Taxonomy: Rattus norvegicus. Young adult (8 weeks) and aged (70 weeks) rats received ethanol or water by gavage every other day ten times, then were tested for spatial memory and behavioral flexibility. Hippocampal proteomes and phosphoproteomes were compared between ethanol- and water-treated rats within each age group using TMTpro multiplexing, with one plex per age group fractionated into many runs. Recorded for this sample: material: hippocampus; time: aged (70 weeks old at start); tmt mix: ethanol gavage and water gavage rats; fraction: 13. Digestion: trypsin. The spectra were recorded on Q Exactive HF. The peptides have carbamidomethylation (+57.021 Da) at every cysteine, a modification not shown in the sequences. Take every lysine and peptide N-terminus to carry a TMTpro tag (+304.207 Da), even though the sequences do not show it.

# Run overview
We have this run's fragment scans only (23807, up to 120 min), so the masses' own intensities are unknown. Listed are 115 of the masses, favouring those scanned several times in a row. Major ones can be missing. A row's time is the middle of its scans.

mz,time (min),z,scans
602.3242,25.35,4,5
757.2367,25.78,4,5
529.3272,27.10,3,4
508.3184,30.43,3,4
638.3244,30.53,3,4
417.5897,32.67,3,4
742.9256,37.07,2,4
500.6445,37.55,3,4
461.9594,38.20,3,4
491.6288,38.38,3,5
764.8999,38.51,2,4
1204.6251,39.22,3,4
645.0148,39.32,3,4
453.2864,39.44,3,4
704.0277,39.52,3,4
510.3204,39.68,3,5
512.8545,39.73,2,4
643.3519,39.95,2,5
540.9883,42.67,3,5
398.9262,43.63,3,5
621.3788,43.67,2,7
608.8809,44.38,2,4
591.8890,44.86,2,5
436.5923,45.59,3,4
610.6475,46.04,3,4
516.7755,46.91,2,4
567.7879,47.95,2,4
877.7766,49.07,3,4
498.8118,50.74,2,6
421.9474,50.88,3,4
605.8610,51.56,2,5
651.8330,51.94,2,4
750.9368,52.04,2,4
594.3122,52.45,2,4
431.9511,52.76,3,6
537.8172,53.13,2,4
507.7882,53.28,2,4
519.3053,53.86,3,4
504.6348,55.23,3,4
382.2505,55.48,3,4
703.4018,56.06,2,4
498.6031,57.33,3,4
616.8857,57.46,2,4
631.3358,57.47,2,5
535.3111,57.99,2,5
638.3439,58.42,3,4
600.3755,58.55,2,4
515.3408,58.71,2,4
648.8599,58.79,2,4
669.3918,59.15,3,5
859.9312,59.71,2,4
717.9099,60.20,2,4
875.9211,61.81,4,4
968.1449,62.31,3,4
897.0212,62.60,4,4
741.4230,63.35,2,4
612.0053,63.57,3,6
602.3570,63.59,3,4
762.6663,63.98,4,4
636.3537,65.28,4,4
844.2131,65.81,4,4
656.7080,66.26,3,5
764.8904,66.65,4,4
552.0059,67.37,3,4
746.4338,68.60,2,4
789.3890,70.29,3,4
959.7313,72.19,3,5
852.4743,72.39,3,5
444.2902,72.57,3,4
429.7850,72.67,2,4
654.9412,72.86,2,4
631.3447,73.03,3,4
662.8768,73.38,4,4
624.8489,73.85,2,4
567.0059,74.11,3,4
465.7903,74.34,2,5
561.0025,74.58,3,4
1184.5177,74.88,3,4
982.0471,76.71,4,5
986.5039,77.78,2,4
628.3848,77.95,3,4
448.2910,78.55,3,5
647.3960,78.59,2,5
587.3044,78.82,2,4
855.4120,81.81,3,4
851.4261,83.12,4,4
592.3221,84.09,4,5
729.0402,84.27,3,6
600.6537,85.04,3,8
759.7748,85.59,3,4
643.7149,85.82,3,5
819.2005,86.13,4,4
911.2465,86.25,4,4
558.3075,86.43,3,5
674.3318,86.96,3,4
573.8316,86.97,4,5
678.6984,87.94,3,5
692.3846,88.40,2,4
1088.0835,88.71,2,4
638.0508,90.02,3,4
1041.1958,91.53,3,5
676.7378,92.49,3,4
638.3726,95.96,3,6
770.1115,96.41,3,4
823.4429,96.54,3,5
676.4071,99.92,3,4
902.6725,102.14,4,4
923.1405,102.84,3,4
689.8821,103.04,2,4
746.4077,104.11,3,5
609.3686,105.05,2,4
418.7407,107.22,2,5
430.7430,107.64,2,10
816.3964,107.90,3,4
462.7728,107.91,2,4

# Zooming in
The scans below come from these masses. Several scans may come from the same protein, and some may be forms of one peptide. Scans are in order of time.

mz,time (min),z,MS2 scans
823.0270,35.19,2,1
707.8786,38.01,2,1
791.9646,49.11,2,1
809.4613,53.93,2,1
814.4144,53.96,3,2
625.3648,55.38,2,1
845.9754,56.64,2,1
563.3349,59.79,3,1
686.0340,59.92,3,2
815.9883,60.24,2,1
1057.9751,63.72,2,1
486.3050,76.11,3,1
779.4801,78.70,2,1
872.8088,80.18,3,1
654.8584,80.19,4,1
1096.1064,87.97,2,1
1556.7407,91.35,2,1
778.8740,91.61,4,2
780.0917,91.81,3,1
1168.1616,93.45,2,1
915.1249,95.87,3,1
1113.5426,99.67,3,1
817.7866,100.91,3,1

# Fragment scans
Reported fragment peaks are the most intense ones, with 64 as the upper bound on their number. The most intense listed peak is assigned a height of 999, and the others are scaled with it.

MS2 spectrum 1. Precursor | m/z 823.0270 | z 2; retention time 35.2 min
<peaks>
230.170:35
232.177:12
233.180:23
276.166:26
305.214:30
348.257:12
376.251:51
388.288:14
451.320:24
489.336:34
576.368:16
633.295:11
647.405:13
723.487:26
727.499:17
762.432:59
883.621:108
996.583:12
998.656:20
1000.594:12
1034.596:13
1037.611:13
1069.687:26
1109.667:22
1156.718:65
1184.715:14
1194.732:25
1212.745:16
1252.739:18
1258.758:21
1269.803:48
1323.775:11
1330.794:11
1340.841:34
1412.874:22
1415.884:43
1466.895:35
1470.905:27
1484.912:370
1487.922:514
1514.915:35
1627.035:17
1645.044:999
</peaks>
Assigned peaks:
cleaved tag: 305.214
a(1): 348.257
b(1): 376.251
y(1): 451.320
b(2): 489.336
b(3): 576.368
b(4): 647.405
b(5): 762.432
y(2): 883.621
y(3): 998.656
y(4): 1069.687
y(5): 1156.718
b(6): 1194.732
y(6): 1269.803
parent: 1645.044
First choice: AISADKK (probable, 95%)
Source protein: Protein piccolo (Pclo, Q9JKS6)

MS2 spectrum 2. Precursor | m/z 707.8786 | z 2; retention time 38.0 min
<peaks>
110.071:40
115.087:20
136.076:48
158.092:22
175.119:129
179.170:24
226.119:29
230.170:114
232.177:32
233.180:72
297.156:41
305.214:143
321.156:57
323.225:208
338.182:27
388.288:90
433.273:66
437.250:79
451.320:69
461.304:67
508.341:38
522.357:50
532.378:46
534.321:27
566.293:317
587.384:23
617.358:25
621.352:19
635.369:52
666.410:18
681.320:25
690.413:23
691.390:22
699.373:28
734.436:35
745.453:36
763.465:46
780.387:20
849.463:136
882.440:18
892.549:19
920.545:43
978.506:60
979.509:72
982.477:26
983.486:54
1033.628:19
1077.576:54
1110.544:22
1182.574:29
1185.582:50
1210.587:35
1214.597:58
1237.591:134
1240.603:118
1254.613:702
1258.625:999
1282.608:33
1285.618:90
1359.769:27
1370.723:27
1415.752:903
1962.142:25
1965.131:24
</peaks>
Assigned peaks:
imm Y: 136.076
y(1)-NH3: 158.092
y(1): 175.119
cleaved tag: 305.214
y(2)-NH3: 321.156
y(2): 338.182
b(1): 433.273
y(3): 437.250
b(2): 534.321
y(4): 566.293
b(3)-H2O: 617.358
b(3): 635.369
y(5): 681.320
b(4): 734.436
y(6): 780.387
b(5): 849.463
b(6): 978.506
b(6) iso1: 979.509
y(8): 982.477
b(7): 1077.576
First choice: QTTVN(+0.98)EVYR (secure, 99%)
Source protein: a variant or close relative of Protein piccolo (Pclo, Q9JKS6)

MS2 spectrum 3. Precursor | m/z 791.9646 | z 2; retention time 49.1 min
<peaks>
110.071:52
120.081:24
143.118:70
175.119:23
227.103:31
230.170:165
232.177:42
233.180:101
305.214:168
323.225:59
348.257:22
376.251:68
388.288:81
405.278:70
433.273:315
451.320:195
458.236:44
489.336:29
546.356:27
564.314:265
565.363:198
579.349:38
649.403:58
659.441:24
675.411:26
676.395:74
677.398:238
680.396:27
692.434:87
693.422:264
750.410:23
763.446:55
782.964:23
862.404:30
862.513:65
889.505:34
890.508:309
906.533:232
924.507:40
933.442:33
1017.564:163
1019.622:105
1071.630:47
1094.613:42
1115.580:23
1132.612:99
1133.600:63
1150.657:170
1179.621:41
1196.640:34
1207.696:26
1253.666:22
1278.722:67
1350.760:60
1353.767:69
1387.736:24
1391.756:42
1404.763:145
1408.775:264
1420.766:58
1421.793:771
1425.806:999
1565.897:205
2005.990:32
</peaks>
Assigned peaks:
cleaved tag: 305.214
a(1): 405.278
b(1): 433.273
y(1): 451.320
b(2): 564.314
y(2): 565.363
a(3): 649.403
y(3)-H2O: 675.411
y(3)-NH3: 676.395
b(3): 677.398
y(3): 693.422
parent-H2O++: 782.964
a(5): 862.513
y(5)-NH3: 889.505
b(5): 890.508
y(5): 906.533
y(6): 1019.622
b(7)-NH3: 1115.580
b(7): 1132.612
y(7): 1150.657
First choice: QMLNVQNK (secure, 99%)
Source protein: Tubulin beta-2A chain (Tubb2a, P85108) (or a close relative)

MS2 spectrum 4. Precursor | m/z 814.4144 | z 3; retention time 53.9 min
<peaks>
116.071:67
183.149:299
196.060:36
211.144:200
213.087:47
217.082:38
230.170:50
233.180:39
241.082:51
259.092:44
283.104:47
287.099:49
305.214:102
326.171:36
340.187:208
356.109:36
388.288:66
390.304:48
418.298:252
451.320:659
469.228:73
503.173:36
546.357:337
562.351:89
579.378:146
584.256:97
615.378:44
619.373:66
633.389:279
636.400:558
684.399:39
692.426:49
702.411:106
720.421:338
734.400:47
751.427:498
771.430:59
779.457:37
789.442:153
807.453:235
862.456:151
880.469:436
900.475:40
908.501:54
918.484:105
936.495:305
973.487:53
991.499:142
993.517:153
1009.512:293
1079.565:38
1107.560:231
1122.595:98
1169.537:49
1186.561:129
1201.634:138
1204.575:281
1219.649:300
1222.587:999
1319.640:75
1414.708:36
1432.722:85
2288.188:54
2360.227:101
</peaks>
Assigned peaks:
internal PL-CO: 183.149
internal PL: 211.144
internal DP: 213.087
internal SE: 217.082
internal EE-H2O: 241.082
internal EE: 259.092
internal GND: 287.099
cleaved tag: 305.214
internal DPL: 326.171
internal PLE: 340.187
a(1): 390.304
b(1): 418.298
y(1): 451.320
internal PLEE: 469.228
b(2): 546.357
y(2)-NH3: 562.351
y(2): 579.378
internal PLEED: 584.256
b(3)-H2O: 615.378
y(3)-NH3: 619.373
b(3): 633.389
y(3): 636.400
a(4): 692.426
b(4)-H2O: 702.411
b(4): 720.421
y(4)-NH3: 734.400
y(4): 751.427
a(5): 779.457
b(5)-H2O: 789.442
b(5): 807.453
y(5)-H2O: 862.456
y(5): 880.469
a(6): 908.501
b(6)-H2O: 918.484
b(6): 936.495
y(6)-H2O: 991.499
b(7): 993.517
y(6): 1009.512
a(8): 1079.565
b(8): 1107.560
y(7): 1122.595
y(8)-H2O: 1201.634
b(9)-H2O: 1204.575
y(8): 1219.649
b(9): 1222.587
b(10): 1319.640
b(11)-H2O: 1414.708
b(11): 1432.722
First choice: LQSSSEGNDPLEEDGQK (secure, 99%)
Source protein: Small ribosomal subunit protein mS23 (Mrps23, D3ZIN7)

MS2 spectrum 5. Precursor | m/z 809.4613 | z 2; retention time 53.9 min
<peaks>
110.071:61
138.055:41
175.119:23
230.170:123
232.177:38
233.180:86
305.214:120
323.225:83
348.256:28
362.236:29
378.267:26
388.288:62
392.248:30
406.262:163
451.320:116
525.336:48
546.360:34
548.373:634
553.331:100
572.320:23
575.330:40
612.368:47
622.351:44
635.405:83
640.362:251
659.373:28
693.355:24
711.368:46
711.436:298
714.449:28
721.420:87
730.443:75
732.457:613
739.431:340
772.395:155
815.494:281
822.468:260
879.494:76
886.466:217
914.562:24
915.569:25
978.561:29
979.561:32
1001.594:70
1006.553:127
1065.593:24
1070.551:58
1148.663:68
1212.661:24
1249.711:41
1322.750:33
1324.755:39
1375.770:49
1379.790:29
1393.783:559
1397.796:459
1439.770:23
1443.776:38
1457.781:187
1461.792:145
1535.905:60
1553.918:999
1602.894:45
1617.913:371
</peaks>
Assigned peaks:
cleaved tag: 305.214
a(1): 378.267
b(1): 406.262
y(1): 451.320
a(2): 525.336
y(2): 548.373
b(2): 553.331
a(3): 612.368
b(3)-H2O: 622.351
y(3): 635.405
b(3): 640.362
a(4): 711.436
y(4)-H2O: 714.449
b(4)-H2O: 721.420
y(4): 732.457
b(4): 739.431
y(5)-CH4SO: 815.494
b(5)-CH4SO: 822.468
y(5): 879.494
b(5): 886.466
y(6)-CH4SO: 914.562
y(6)-CH4SO iso1: 915.569
y(6): 978.561
y(6) iso1: 979.561
y(7)-CH4SO: 1001.594
b(7)-CH4SO: 1006.553
y(7): 1065.593
b(7): 1070.551
y(8)-CH4SO: 1148.663
y(8): 1212.661
parent: 1617.913
First choice: TFSVM(+15.99)PSPK (secure, 99%)
Source protein: Tubulin beta-2A chain (Tubb2a, P85108) (or a close relative)

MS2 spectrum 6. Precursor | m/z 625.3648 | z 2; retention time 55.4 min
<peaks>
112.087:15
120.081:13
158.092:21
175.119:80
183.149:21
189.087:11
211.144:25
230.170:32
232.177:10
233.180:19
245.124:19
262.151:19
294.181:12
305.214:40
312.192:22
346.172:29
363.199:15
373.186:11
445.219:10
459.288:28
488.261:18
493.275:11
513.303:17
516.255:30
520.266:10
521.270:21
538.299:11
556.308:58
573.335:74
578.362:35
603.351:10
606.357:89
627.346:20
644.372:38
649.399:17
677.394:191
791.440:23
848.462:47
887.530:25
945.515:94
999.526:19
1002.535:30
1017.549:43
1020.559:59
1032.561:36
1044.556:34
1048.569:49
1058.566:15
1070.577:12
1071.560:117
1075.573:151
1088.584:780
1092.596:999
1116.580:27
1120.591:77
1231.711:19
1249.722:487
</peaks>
Assigned peaks:
imm R-NH3: 112.087
imm F: 120.081
y(1)-NH3: 158.092
y(1): 175.119
y(2)-NH3: 245.124
y(2): 262.151
cleaved tag: 305.214
y(3)-NH3: 346.172
y(3): 363.199
b(2): 459.288
y(5)-NH3: 556.308
y(5): 573.335
a(3): 578.362
b(3): 606.357
y(6)-NH3: 627.346
y(6): 644.372
a(4): 649.399
b(4): 677.394
y(7): 791.440
y(8): 848.462
b(6): 887.530
parent: 1249.722
First choice: PGFAPLTSR (secure, 99%)
Source protein: Tubulin beta-2A chain (Tubb2a, P85108) (or a close relative)

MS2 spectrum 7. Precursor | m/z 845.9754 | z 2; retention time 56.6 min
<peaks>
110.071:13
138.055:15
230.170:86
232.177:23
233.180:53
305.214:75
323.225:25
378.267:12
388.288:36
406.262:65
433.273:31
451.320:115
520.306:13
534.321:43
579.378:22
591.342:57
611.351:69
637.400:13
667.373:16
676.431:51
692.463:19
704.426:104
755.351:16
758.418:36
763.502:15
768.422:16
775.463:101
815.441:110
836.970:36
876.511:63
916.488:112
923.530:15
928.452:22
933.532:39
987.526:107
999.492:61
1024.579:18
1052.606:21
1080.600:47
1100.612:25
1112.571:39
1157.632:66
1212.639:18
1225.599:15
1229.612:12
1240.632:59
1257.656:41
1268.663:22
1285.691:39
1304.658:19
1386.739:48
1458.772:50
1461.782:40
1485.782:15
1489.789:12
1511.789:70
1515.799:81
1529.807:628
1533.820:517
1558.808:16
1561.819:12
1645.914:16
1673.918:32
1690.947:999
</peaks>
Assigned peaks:
cleaved tag: 305.214
a(1): 378.267
b(1): 406.262
y(1): 451.320
b(2): 534.321
b(3): 591.342
y(2): 611.351
a(4): 676.431
b(4): 704.426
y(3): 758.418
b(5): 775.463
y(4): 815.441
parent-H2O++: 836.970
b(6): 876.511
y(5): 916.488
b(7): 933.532
y(6): 987.526
a(8): 1052.606
b(8): 1080.600
y(7): 1100.612
y(8): 1157.632
a(9): 1212.639
b(9): 1240.632
y(9)-NH3: 1268.663
y(9): 1285.691
parent: 1690.947
First choice: TQGLATGFCK (secure, 99%)
Source protein: Elongator complex protein 6 (Elp6, B2RYG8)

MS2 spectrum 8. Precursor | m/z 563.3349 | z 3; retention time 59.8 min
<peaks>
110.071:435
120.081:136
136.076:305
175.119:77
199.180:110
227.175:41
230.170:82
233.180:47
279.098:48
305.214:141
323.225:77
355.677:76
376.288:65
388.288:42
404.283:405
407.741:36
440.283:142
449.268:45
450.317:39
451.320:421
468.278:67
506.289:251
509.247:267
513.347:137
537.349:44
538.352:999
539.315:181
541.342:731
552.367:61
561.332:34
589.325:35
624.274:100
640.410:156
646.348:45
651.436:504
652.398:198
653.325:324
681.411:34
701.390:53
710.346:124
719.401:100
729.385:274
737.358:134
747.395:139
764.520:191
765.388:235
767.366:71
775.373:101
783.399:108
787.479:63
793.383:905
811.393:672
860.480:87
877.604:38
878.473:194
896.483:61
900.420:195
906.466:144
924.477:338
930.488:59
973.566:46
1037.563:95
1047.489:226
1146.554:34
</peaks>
Assigned peaks:
internal LL-CO: 199.180
internal LL: 227.175
cleaved tag: 305.214
b(2): 449.268
y(1): 451.320
b(3): 506.289
y(2): 538.352
b(4)-CH4SO: 589.325
b(5)-CH4SO: 646.348
y(3): 651.436
b(4): 653.325
b(5): 710.346
b(6)-CH4SO: 747.395
y(4): 764.520
a(6): 783.399
b(6)-H2O: 793.383
b(6): 811.393
b(7)-CH4SO: 860.480
y(5): 877.604
a(7): 896.483
b(7)-H2O: 906.466
b(7): 924.477
b(8)-CH4SO: 973.566
b(8): 1037.563
First choice: GSGM(+15.99)GTLLISK (secure, 99%)
Source protein: Tubulin beta-2A chain (Tubb2a, P85108) (or a close relative)

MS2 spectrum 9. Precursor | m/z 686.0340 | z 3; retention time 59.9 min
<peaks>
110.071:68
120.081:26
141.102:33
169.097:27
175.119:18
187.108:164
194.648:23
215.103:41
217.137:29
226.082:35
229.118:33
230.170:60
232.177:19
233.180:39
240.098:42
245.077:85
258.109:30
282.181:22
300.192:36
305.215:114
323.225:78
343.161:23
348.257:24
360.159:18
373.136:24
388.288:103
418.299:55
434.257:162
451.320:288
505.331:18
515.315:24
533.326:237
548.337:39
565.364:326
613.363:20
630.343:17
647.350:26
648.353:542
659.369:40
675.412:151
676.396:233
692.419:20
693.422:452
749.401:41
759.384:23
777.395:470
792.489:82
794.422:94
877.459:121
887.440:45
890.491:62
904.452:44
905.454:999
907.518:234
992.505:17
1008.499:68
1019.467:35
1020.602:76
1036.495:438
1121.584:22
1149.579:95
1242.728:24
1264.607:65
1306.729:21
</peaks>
Compared with scan 3, this peptide measures about 473.17 Da heavier. The peaks in common include scan 3's y(1), y(2) and y(3).
Assigned peaks:
internal VD-CO: 187.108
internal VD: 215.103
internal LN(+0.98): 229.118
internal EQ-H2O: 240.098
internal DE: 245.077
internal EQ: 258.109
cleaved tag: 305.215
internal N(+0.98)VQ: 343.161
internal MLN(+0.98): 360.159
internal DEQ: 373.136
b(1): 434.257
y(1): 451.320
a(2): 505.331
b(2)-H2O: 515.315
b(2): 533.326
y(2)-NH3: 548.337
y(2): 565.364
b(3)-H2O: 630.343
b(3): 648.353
y(3)-H2O: 675.412
y(3)-NH3: 676.396
y(3): 693.422
a(4): 749.401
b(4)-H2O: 759.384
b(4): 777.395
y(4): 792.489
a(5): 877.459
b(5)-H2O: 887.440
y(5)-NH3: 890.491
b(5): 905.454
y(5): 907.518
a(6): 1008.499
b(6)-NH3: 1019.467
y(6): 1020.602
b(6): 1036.495
a(7): 1121.584
b(7): 1149.579
b(8): 1264.607
First choice: EVDEQMLN(+0.98)VQNK (secure, 99%)
Source protein: Tubulin beta-2A chain (Tubb2a, P85108) (or a close relative)

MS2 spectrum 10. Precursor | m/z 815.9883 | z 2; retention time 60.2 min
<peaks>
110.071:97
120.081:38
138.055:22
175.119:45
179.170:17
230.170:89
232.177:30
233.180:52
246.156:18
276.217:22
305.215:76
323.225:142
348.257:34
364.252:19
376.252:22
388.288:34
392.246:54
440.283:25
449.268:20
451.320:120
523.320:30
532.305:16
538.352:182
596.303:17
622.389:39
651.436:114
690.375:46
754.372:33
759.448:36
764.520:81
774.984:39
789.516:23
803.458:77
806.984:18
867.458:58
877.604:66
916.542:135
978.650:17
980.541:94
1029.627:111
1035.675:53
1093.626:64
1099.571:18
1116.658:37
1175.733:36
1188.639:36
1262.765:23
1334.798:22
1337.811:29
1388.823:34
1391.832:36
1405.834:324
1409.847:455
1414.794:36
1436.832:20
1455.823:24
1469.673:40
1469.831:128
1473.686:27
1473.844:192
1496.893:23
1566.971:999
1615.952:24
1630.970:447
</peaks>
Against scan 8, this peptide measures about 57.02 Da lighter. Recurring here: that scan's y(1), y(2), y(3), y(4) and y(5). Shifted by that mass: that scan's b(2) to 392.246 (b(1) here), b(3) to 449.268 (b(2) here), b(4) to 596.303 (b(3) here), b(6) to 754.372 (b(5) here), b(7) to 867.458 (b(6) here).
Assigned peaks:
cleaved tag: 305.215
a(1): 364.252
b(1): 392.246
b(2): 449.268
y(1): 451.320
b(3)-CH4SO: 532.305
y(2): 538.352
b(3): 596.303
y(3): 651.436
b(5)-CH4SO: 690.375
b(5): 754.372
y(4): 764.520
b(6)-CH4SO: 803.458
parent-H2O++: 806.984
b(6): 867.458
y(5): 877.604
b(7)-CH4SO: 916.542
y(6): 978.650
b(7): 980.541
b(8)-CH4SO: 1029.627
y(7): 1035.675
b(8): 1093.626
b(9)-CH4SO: 1116.658
y(9)-CH4SO: 1175.733
parent: 1630.970
First choice: SGM(+15.99)GTLLISK (secure, 99%)
Source protein: Tubulin beta-2A chain (Tubb2a, P85108) (or a close relative)

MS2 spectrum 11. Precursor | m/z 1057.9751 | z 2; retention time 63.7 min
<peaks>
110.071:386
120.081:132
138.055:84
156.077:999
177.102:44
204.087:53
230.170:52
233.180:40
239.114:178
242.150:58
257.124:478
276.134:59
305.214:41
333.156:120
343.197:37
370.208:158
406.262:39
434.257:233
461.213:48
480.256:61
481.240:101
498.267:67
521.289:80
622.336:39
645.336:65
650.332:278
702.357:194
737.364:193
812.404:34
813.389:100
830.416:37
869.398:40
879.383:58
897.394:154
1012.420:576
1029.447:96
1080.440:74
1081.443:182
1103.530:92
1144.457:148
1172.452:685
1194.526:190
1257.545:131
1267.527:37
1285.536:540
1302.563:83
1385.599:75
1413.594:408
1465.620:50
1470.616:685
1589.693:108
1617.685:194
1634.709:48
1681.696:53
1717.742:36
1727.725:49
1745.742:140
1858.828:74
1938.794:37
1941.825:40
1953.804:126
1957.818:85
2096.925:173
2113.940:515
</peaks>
Assigned peaks:
imm H: 110.071
imm F: 120.081
y(1): 156.077
y(2)-H2O: 239.114
internal LQ: 242.150
y(2): 257.124
internal FQ: 276.134
cleaved tag: 305.214
internal QGF: 333.156
internal QLT: 343.197
y(3): 370.208
a(1): 406.262
b(1): 434.257
internal QGFQ: 461.213
y(4)-H2O: 480.256
y(4)-NH3: 481.240
y(4): 498.267
b(2): 521.289
a(3): 622.336
y(5): 645.336
b(3): 650.332
y(6): 702.357
b(4): 737.364
y(7)-H2O: 812.404
y(7)-NH3: 813.389
y(7): 830.416
a(5): 869.398
b(5)-H2O: 879.383
b(5): 897.394
b(6): 1012.420
y(9): 1103.530
a(7): 1144.457
b(7): 1172.452
a(8): 1257.545
b(8)-H2O: 1267.527
b(8): 1285.536
a(9): 1385.599
b(9): 1413.594
y(12): 1465.620
b(10): 1470.616
a(11): 1589.693
b(11): 1617.685
y(14): 1681.696
a(12): 1717.742
b(12)-H2O: 1727.725
b(12): 1745.742
b(13): 1858.828
First choice: ESESCDCLQGFQLTH (secure, 99%)
Source protein: Tubulin beta-2A chain (Tubb2a, P85108) (or a close relative)

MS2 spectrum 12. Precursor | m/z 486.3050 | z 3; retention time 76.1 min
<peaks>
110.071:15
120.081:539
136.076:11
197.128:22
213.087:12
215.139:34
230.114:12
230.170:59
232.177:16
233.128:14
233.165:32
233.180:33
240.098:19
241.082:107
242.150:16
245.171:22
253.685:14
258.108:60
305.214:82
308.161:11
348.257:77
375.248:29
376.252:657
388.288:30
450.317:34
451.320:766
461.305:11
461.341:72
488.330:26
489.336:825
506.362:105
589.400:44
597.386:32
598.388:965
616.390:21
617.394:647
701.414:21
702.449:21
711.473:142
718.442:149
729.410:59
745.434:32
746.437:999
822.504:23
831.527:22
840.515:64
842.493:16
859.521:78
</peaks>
Assigned peaks:
imm F: 120.081
internal QE-CO: 230.114
internal QE-H2O: 240.098
internal IQ: 242.150
internal QE: 258.108
cleaved tag: 305.214
a(1): 348.257
b(1): 376.252
y(1): 451.320
a(2): 461.341
b(2): 489.336
a(3): 589.400
y(2): 598.388
b(3): 617.394
y(3): 711.473
a(4): 718.442
b(4)-NH3: 729.410
b(4): 746.437
y(4)-H2O: 822.504
a(5): 831.527
y(4): 840.515
b(5)-NH3: 842.493
b(5): 859.521
First choice: AIQELFK (secure, 99%)
Source protein: Tubulin beta-2A chain (Tubb2a, P85108) (or a close relative)

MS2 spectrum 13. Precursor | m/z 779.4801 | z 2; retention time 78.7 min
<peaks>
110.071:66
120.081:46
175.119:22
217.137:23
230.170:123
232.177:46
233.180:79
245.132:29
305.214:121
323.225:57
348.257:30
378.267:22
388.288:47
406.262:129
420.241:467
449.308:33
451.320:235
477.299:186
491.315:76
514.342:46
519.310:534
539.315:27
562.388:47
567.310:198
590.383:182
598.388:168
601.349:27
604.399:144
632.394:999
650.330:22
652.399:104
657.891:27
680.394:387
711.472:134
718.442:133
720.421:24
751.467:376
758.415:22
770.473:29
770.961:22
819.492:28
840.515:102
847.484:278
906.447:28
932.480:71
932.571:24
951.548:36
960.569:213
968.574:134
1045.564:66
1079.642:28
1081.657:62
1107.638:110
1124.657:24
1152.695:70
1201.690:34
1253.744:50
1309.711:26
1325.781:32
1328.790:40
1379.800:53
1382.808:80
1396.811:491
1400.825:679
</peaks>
Compared with scan 12, this peptide measures about 101.05 Da heavier. The peaks in common include that scan's y(1), y(2), y(3) and y(4). Moved by the same mass: that scan's b(1) to 477.299 (b(2) here), b(2) to 590.383 (b(3) here), b(3) to 718.442 (b(4) here), b(4) to 847.484 (b(5) here), b(5) to 960.569 (b(6) here).
Assigned peaks:
imm F: 120.081
cleaved tag: 305.214
a(1): 378.267
b(1): 406.262
a(2): 449.308
y(1): 451.320
b(2): 477.299
a(3): 562.388
b(3): 590.383
y(2): 598.388
y(3): 711.472
b(4): 718.442
parent-H2O++: 770.473
parent-NH3++: 770.961
a(5): 819.492
y(4): 840.515
b(5): 847.484
a(6): 932.571
y(5)-NH3: 951.548
b(6): 960.569
y(5): 968.574
a(7): 1079.642
y(6): 1081.657
b(7): 1107.638
y(7): 1152.695
First choice: TAIQELFK (secure, 99%)
Source protein: Tubulin beta-2A chain (Tubb2a, P85108) (or a close relative)

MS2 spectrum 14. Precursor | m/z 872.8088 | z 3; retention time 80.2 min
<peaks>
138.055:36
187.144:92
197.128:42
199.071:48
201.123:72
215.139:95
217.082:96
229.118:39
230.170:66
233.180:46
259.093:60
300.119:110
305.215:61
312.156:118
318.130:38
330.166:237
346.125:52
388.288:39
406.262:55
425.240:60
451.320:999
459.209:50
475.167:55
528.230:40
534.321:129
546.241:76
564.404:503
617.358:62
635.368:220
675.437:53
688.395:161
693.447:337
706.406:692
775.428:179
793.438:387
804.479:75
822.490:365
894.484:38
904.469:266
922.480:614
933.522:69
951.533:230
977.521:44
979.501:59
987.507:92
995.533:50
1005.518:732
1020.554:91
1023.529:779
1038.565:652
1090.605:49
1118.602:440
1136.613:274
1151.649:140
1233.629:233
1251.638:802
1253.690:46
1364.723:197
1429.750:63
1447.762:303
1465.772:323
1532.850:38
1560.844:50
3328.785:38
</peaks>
Assigned peaks:
internal TL-CO: 187.144
internal TL-H2O: 197.128
internal SE-H2O: 199.071
internal IS: 201.123
internal TL: 215.139
internal SE: 217.082
internal LD: 229.118
internal EE: 259.093
internal SET-H2O: 300.119
cleaved tag: 305.215
internal TLD-H2O: 312.156
internal SET: 318.130
internal TLD: 330.166
internal SEE: 346.125
b(1): 406.262
y(1): 451.320
internal ETLD: 459.209
internal SEEE: 475.167
b(2): 534.321
y(2): 564.404
b(3)-H2O: 617.358
b(3): 635.368
y(3)-H2O: 675.437
b(4)-H2O: 688.395
y(3): 693.447
b(4): 706.406
b(5)-H2O: 775.428
b(5): 793.438
y(4)-H2O: 804.479
y(4): 822.490
a(6): 894.484
b(6)-H2O: 904.469
b(6): 922.480
y(5)-H2O: 933.522
y(5): 951.533
a(7): 995.533
b(7)-H2O: 1005.518
y(6)-H2O: 1020.554
b(7): 1023.529
y(6): 1038.565
b(8)-H2O: 1118.602
b(8): 1136.613
y(7): 1151.649
b(9)-H2O: 1233.629
b(9): 1251.638
b(10): 1364.723
b(11)-H2O: 1447.762
b(11): 1465.772
b(12)-H2O: 1560.844
First choice: TQTASETLDITISEEEIK (secure, 99%)
Source protein: Protein piccolo (Pclo, Q9JKS6)

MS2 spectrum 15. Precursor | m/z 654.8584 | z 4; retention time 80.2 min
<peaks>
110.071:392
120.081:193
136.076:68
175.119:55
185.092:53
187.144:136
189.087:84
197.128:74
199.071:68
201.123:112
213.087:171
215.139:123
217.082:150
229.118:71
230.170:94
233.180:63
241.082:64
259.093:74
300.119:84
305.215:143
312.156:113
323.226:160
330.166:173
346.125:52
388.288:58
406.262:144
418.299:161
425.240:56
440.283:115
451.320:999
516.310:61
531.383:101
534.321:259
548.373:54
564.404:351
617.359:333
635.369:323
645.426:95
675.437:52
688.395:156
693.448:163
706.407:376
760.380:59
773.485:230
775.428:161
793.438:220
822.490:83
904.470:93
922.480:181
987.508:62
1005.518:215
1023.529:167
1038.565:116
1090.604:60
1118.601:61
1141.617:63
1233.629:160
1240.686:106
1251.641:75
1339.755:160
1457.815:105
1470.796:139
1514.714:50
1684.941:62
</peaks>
Same neutral mass as scan 14, at another charge and at about the same time. Shared peaks include that scan's b(6), b(7), b(9), y(1), y(2), y(3), y(4) and y(6).
Assigned peaks:
internal TL-CO: 187.144
internal SE-CO: 189.087
internal TL-H2O: 197.128
internal SE-H2O: 199.071
internal IS: 201.123
internal TL: 215.139
internal SE: 217.082
internal LD: 229.118
internal EE-H2O: 241.082
internal EE: 259.093
cleaved tag: 305.215
internal TLD-H2O: 312.156
internal TLD: 330.166
internal SEE: 346.125
b(1): 406.262
y(1): 451.320
b(2)-H2O: 516.310
b(2): 534.321
y(2): 564.404
b(3)-H2O: 617.359
b(3): 635.369
y(3)-H2O: 675.437
b(4)-H2O: 688.395
y(3): 693.448
b(4): 706.407
b(5)-H2O: 775.428
b(5): 793.438
y(4): 822.490
b(6)-H2O: 904.470
b(6): 922.480
b(7)-H2O: 1005.518
b(7): 1023.529
y(6): 1038.565
b(8)-H2O: 1118.601
b(9)-H2O: 1233.629
b(9): 1251.641
First choice: TQTASETLDITISEEEIK (secure, 99%)
Source protein: Protein piccolo (Pclo, Q9JKS6)

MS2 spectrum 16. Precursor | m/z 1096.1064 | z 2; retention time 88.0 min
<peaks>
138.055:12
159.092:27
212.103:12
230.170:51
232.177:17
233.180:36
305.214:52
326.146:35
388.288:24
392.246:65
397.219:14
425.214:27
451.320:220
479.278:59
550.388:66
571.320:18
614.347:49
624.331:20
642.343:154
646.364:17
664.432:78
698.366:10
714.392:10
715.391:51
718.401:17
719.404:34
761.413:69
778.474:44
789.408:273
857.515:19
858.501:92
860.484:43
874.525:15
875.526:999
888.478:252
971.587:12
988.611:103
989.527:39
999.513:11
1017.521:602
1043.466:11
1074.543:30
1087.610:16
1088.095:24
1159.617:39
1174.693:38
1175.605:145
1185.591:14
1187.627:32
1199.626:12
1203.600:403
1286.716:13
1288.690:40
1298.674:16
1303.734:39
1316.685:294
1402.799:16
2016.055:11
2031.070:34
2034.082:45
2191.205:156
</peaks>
Assigned peaks:
imm W: 159.092
internal PN: 212.103
cleaved tag: 305.214
internal PNN: 326.146
b(1): 392.246
internal PNNV: 425.214
y(1): 451.320
b(2): 479.278
y(2): 550.388
a(3): 614.347
b(3)-H2O: 624.331
b(3): 642.343
y(3): 664.432
a(4): 761.413
y(4): 778.474
b(4): 789.408
y(5)-NH3: 858.501
a(5): 860.484
y(5): 875.526
b(5): 888.478
y(6)-NH3: 971.587
y(6): 988.611
a(6): 989.527
b(6)-H2O: 999.513
b(6): 1017.521
y(7): 1174.693
a(7): 1175.605
b(7)-H2O: 1185.591
b(7): 1203.600
y(8)-NH3: 1286.716
a(8): 1288.690
b(8)-H2O: 1298.674
y(8): 1303.734
b(8): 1316.685
y(9): 1402.799
parent: 2191.205
First choice: SSYFVEWIPNNVK (secure, 99%)
Source protein: Tubulin beta-2A chain (Tubb2a, P85108) (or a close relative)

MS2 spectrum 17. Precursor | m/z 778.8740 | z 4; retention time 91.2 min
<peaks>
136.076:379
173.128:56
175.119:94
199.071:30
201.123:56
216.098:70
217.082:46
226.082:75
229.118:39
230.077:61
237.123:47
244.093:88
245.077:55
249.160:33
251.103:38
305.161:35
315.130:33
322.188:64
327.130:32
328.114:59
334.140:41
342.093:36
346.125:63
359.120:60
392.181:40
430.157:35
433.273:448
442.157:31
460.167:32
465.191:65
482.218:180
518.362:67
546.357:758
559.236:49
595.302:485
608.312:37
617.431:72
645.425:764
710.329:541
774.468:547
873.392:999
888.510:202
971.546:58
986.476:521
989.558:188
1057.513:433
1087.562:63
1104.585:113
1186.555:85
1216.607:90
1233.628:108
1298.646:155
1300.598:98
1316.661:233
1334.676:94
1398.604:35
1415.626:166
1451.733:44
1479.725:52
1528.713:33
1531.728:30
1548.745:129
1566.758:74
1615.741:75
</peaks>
Assigned peaks:
imm Y: 136.076
internal SI-CO: 173.128
y(1): 175.119
internal TD-H2O: 199.071
internal SI: 201.123
internal NT: 216.098
internal TD: 217.082
internal EN-H2O: 226.082
internal VE: 229.118
internal DN: 230.077
internal EN: 244.093
internal DE: 245.077
internal YS: 251.103
y(2)-NH3: 305.161
internal NEA: 315.130
y(2): 322.188
internal TDE-H2O: 328.114
internal TDE: 346.125
internal DNE: 359.120
internal LYD: 392.181
internal DNEA: 430.157
b(1): 433.273
internal ENTD: 460.167
y(3)-NH3: 465.191
y(3): 482.218
a(2): 518.362
b(2): 546.357
y(4): 595.302
a(3): 617.431
b(3): 645.425
y(5): 710.329
b(4): 774.468
y(6): 873.392
b(5): 888.510
b(6)-H2O: 971.546
y(7): 986.476
b(6): 989.558
y(8): 1057.513
b(7)-NH3: 1087.562
b(7): 1104.585
y(9): 1186.555
b(8)-NH3: 1216.607
b(8): 1233.628
y(10): 1300.598
b(9)-H2O: 1316.661
b(9): 1334.676
y(11)-NH3: 1398.604
y(11): 1415.626
b(10)-H2O: 1479.725
y(12): 1528.713
b(11)-H2O: 1566.758
y(13): 1615.741
First choice: QLVENTDETYSIDNEALYDICFR (secure, 99%)
Source protein: Tubulin beta-2A chain (Tubb2a, P85108)

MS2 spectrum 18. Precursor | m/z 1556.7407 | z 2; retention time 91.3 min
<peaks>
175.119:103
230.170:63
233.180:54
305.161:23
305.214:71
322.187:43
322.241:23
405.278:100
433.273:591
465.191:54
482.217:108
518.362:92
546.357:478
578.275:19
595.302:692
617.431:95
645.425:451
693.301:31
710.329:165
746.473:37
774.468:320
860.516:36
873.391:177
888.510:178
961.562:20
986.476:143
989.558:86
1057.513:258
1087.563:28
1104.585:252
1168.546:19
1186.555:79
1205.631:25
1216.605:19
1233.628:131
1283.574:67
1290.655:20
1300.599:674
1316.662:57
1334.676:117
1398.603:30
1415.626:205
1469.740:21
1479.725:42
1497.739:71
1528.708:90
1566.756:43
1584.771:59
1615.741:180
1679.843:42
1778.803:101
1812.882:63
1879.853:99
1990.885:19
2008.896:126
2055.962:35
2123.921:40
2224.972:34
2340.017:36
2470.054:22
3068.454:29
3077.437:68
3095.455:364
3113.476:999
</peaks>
The same neutral mass as scan 17, at another charge and at about the same time. Recurring here: scan 17's y(6), y(7), y(8), y(9), y(10), y(11), y(12) and y(13).
Assigned peaks:
y(1): 175.119
y(2)-NH3: 305.161
cleaved tag: 305.214
y(2): 322.187
a(1): 405.278
b(1): 433.273
y(3)-NH3: 465.191
y(3): 482.217
a(2): 518.362
b(2): 546.357
y(4)-NH3: 578.275
y(4): 595.302
a(3): 617.431
b(3): 645.425
y(5)-NH3: 693.301
y(5): 710.329
a(4): 746.473
b(4): 774.468
a(5): 860.516
y(6): 873.391
b(5): 888.510
a(6): 961.562
y(7): 986.476
b(6): 989.558
y(8): 1057.513
b(7)-NH3: 1087.563
b(7): 1104.585
y(9)-H2O: 1168.546
y(9): 1186.555
a(8): 1205.631
b(8)-NH3: 1216.605
b(8): 1233.628
y(10)-NH3: 1283.574
y(10): 1300.599
b(9)-H2O: 1316.662
b(9): 1334.676
y(11)-NH3: 1398.603
y(11): 1415.626
a(10): 1469.740
b(10)-H2O: 1479.725
b(10): 1497.739
y(12): 1528.708
b(11)-H2O: 1566.756
b(11): 1584.771
y(13): 1615.741
b(12)-H2O: 1679.843
y(14): 1778.803
b(13): 1812.882
y(15): 1879.853
y(16)-H2O: 1990.885
y(16): 2008.896
b(15): 2055.962
y(17): 2123.921
y(18): 2224.972
First choice: QLVENTDETYSIDNEALYDICFR (secure, 99%)
Source protein: Tubulin beta-2A chain (Tubb2a, P85108)

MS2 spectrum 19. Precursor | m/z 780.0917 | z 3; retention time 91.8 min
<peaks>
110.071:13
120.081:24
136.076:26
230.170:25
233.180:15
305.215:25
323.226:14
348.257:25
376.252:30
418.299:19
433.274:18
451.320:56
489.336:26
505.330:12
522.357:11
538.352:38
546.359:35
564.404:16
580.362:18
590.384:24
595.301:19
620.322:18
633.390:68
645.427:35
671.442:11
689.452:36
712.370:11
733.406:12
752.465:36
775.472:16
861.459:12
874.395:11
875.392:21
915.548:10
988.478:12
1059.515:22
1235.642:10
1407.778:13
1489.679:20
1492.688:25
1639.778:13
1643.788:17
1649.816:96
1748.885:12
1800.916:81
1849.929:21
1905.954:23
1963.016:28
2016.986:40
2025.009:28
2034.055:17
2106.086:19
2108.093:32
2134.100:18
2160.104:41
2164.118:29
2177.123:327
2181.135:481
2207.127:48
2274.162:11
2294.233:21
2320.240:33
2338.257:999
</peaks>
Assigned peaks: no ion series assigned
First choice: unknown

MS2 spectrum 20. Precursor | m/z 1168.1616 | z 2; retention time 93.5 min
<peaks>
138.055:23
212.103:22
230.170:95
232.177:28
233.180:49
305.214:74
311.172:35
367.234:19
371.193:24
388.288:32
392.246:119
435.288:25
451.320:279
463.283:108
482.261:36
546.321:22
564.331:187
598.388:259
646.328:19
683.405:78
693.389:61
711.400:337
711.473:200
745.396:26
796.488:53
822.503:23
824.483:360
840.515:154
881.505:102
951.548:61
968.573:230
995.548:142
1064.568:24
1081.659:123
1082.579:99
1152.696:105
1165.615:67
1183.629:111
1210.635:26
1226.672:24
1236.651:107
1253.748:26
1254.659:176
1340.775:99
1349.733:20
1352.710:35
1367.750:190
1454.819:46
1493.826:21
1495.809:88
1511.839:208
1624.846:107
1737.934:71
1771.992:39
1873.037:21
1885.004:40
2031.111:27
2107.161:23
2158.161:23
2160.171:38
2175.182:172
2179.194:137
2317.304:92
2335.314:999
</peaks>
Relative to scan 13, the neutral mass is about 777.36 Da heavier. Shared peaks include that scan's y(1), y(2), y(3), y(4), y(5), y(6) and y(7). Shifted by that mass: scan 13's b(1) to 1183.629 (b(9) here), b(2) to 1254.659 (b(10) here), b(3) to 1367.750 (b(11) here), b(4) to 1495.809 (b(12) here), b(5) to 1624.846 (b(13) here).
Assigned peaks:
cleaved tag: 305.214
internal IQE: 371.193
b(1): 392.246
a(2): 435.288
y(1): 451.320
b(2): 463.283
b(3)-H2O: 546.321
b(3): 564.331
y(2): 598.388
a(4): 683.405
b(4)-H2O: 693.389
b(4): 711.400
y(3): 711.473
a(5): 796.488
y(4)-H2O: 822.503
b(5): 824.483
y(4): 840.515
b(6): 881.505
y(5)-NH3: 951.548
y(5): 968.573
b(7): 995.548
b(8)-H2O: 1064.568
y(6): 1081.659
b(8): 1082.579
y(7): 1152.696
b(9)-H2O: 1165.615
b(9): 1183.629
a(10): 1226.672
b(10)-H2O: 1236.651
y(8): 1253.748
b(10): 1254.659
y(9): 1340.775
b(11)-H2O: 1349.733
b(11): 1367.750
y(10): 1454.819
y(11)-H2O: 1493.826
b(12): 1495.809
y(11): 1511.839
b(13): 1624.846
b(14): 1737.934
y(13): 1771.992
y(14): 1873.037
b(15): 1885.004
parent: 2335.314
First choice: SATFIGNSTAIQELFK (secure, 99%)
Source protein: Tubulin beta-2A chain (Tubb2a, P85108) (or a close relative)

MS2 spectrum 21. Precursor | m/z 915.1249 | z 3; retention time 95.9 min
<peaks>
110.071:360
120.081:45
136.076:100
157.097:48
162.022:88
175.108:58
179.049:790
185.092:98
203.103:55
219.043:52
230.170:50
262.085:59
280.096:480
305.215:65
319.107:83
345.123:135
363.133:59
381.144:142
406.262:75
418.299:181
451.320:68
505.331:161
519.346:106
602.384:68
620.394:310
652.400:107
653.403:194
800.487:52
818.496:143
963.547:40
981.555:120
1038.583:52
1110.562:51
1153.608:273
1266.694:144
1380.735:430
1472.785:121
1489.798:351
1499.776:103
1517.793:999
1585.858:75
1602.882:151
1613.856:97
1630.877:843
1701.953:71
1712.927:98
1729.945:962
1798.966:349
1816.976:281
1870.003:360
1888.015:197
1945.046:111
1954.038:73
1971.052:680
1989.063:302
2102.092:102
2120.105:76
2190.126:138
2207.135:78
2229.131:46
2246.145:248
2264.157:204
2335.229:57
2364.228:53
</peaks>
Assigned peaks:
imm H: 110.071
imm Y: 136.076
internal GV: 157.097
internal TT-CO: 175.108
y(1): 179.049
internal TT-H2O: 185.092
internal TT: 203.103
y(2)-H2O: 262.085
y(2): 280.096
cleaved tag: 305.215
y(3)-H2O: 363.133
y(3): 381.144
b(1): 418.299
b(2): 519.346
b(3)-H2O: 602.384
b(3): 620.394
b(5)-H2O: 800.487
b(5): 818.496
b(6)-H2O: 963.547
b(6): 981.555
b(7): 1038.583
b(8): 1153.608
b(9): 1266.694
b(10): 1380.735
a(11): 1489.798
b(11)-H2O: 1499.776
b(11): 1517.793
a(12): 1602.882
b(12)-NH3: 1613.856
b(12): 1630.877
a(13): 1701.953
b(13)-NH3: 1712.927
b(13): 1729.945
b(14)-H2O: 1798.966
b(14): 1816.976
b(15)-H2O: 1870.003
b(15): 1888.015
b(16)-H2O: 1971.052
b(16): 1989.063
b(17)-H2O: 2102.092
b(17): 2120.105
b(18)-NH3: 2190.126
b(18): 2207.135
b(19)-H2O: 2246.145
b(19): 2264.157
First choice: LTTPTYGDLNHLVSATMSGVTTC (secure, 99%)
Source protein: Tubulin beta-2A chain (Tubb2a, P85108) (or a close relative)

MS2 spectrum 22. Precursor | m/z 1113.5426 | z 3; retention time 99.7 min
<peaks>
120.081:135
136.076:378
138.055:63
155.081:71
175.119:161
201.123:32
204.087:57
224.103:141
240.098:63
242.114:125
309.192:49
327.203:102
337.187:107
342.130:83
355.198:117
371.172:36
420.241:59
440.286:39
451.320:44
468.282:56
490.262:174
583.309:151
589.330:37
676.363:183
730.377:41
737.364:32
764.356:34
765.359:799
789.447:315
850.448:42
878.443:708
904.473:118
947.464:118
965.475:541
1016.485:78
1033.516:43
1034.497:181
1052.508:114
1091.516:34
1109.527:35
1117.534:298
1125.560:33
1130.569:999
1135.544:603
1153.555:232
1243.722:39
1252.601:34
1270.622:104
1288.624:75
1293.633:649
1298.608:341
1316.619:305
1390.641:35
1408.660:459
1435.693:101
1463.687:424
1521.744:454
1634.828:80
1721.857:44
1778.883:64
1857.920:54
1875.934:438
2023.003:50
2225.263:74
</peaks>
Assigned peaks:
imm F: 120.081
imm Y: 136.076
internal PG: 155.081
y(1): 175.119
internal IS: 201.123
internal PGS-H2O: 224.103
internal PGS: 242.114
internal PED: 342.130
internal PGSI: 355.198
b(1): 420.241
internal PGSII: 468.282
y(4): 490.262
internal PGSIID: 583.309
y(5): 589.330
y(6): 676.363
a(4): 737.364
b(4): 765.359
y(7): 789.447
a(5): 850.448
b(5): 878.443
y(8): 904.473
b(6)-H2O: 947.464
b(6): 965.475
y(9)-NH3: 1016.485
y(9): 1033.516
b(7)-H2O: 1034.497
b(7): 1052.508
a(8): 1125.560
y(10): 1130.569
b(8)-H2O: 1135.544
b(8): 1153.555
a(9): 1288.624
y(11): 1293.633
b(9)-H2O: 1298.608
b(9): 1316.619
y(12)-H2O: 1390.641
y(12): 1408.660
a(10): 1435.693
b(10): 1463.687
y(13): 1521.744
y(14): 1634.828
y(15): 1721.857
y(16): 1778.883
y(17)-H2O: 1857.920
y(17): 1875.934
y(18): 2023.003
First choice: DSEEISSTYFPGSIIDYPEDISVSLDR (secure, 99%)
Source protein: Protein piccolo (Pclo, Q9JKS6)

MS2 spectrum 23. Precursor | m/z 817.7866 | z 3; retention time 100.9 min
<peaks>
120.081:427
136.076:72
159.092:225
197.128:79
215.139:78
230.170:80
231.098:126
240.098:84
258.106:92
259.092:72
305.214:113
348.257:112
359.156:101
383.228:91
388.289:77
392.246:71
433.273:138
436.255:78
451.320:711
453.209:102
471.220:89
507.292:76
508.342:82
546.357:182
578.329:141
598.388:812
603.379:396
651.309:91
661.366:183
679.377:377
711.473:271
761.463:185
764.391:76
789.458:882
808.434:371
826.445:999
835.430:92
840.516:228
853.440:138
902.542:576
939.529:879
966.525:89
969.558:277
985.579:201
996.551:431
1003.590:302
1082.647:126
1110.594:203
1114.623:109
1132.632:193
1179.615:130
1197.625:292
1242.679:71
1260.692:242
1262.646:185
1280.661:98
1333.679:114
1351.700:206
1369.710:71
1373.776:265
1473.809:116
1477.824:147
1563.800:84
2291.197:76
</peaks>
Against scan 13, the neutral mass is about 893.39 Da heavier. Shared peaks include scan 13's y(1), y(2), y(3) and y(4).
Assigned peaks:
imm F: 120.081
internal Q(+0.98)E-CO: 231.098
internal Q(+0.98)E: 259.092
cleaved tag: 305.214
b(1): 436.255
y(1): 451.320
b(2): 507.292
b(3): 578.329
y(2): 598.388
b(4)-H2O: 661.366
b(4): 679.377
y(3): 711.473
b(5)-H2O: 808.434
b(5): 826.445
y(4): 840.516
b(6): 939.529
y(5): 969.558
b(7): 996.551
y(6): 1082.647
b(8): 1110.594
b(9)-H2O: 1179.615
b(9): 1197.625
b(10)-H2O: 1280.661
b(11)-H2O: 1351.700
b(11): 1369.710
First choice: MAATFIGNSTAIQ(+0.98)ELFK (secure, 99%)
Source protein: a variant or close relative of Tubulin beta-2A chain (Tubb2a, P85108)

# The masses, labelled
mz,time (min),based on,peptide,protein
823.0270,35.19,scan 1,AISADKK,Pclo
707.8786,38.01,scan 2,QTTVN(+0.98)EVYR,a variant or close relative of Pclo
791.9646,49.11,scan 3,QMLNVQNK,Tubb2a (or a close relative)
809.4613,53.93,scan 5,TFSVM(+15.99)PSPK,Tubb2a (or a close relative)
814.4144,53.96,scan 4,LQSSSEGNDPLEEDGQK,Mrps23
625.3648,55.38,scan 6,PGFAPLTSR,Tubb2a (or a close relative)
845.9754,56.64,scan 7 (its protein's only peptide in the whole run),TQGLATGFCK,Elp6 (rests on one peptide)
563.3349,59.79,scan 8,GSGM(+15.99)GTLLISK,Tubb2a (or a close relative)
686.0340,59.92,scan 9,EVDEQMLN(+0.98)VQNK,Tubb2a (or a close relative)
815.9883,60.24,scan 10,SGM(+15.99)GTLLISK,Tubb2a (or a close relative)
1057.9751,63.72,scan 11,ESESCDCLQGFQLTH,Tubb2a (or a close relative)
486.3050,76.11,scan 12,AIQELFK,Tubb2a (or a close relative)
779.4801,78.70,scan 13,TAIQELFK,Tubb2a (or a close relative)
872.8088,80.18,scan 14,TQTASETLDITISEEEIK,Pclo
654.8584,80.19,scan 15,TQTASETLDITISEEEIK,Pclo
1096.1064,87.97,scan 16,SSYFVEWIPNNVK,Tubb2a (or a close relative)
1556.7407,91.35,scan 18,QLVENTDETYSIDNEALYDICFR,Tubb2a
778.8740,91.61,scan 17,QLVENTDETYSIDNEALYDICFR,Tubb2a
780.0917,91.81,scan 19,unknown,-
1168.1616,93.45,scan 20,SATFIGNSTAIQELFK,Tubb2a (or a close relative)
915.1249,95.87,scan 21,LTTPTYGDLNHLVSATMSGVTTC,Tubb2a (or a close relative)
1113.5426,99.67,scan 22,DSEEISSTYFPGSIIDYPEDISVSLDR,Pclo
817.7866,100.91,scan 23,MAATFIGNSTAIQ(+0.98)ELFK,a variant or close relative of Tubb2a

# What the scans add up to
- Scans 1, 2, 14, 15 and 22: 4 peptides of Protein piccolo (Pclo, Q9JKS6) or of its close relatives.
- Scans 3, 5, 6, 8, 9, 10, 11, 12, 13, 16, 17, 18, 20, 21 and 23: 14 peptides of Tubulin beta-2A chain (Tubb2a, P85108) or of its close relatives.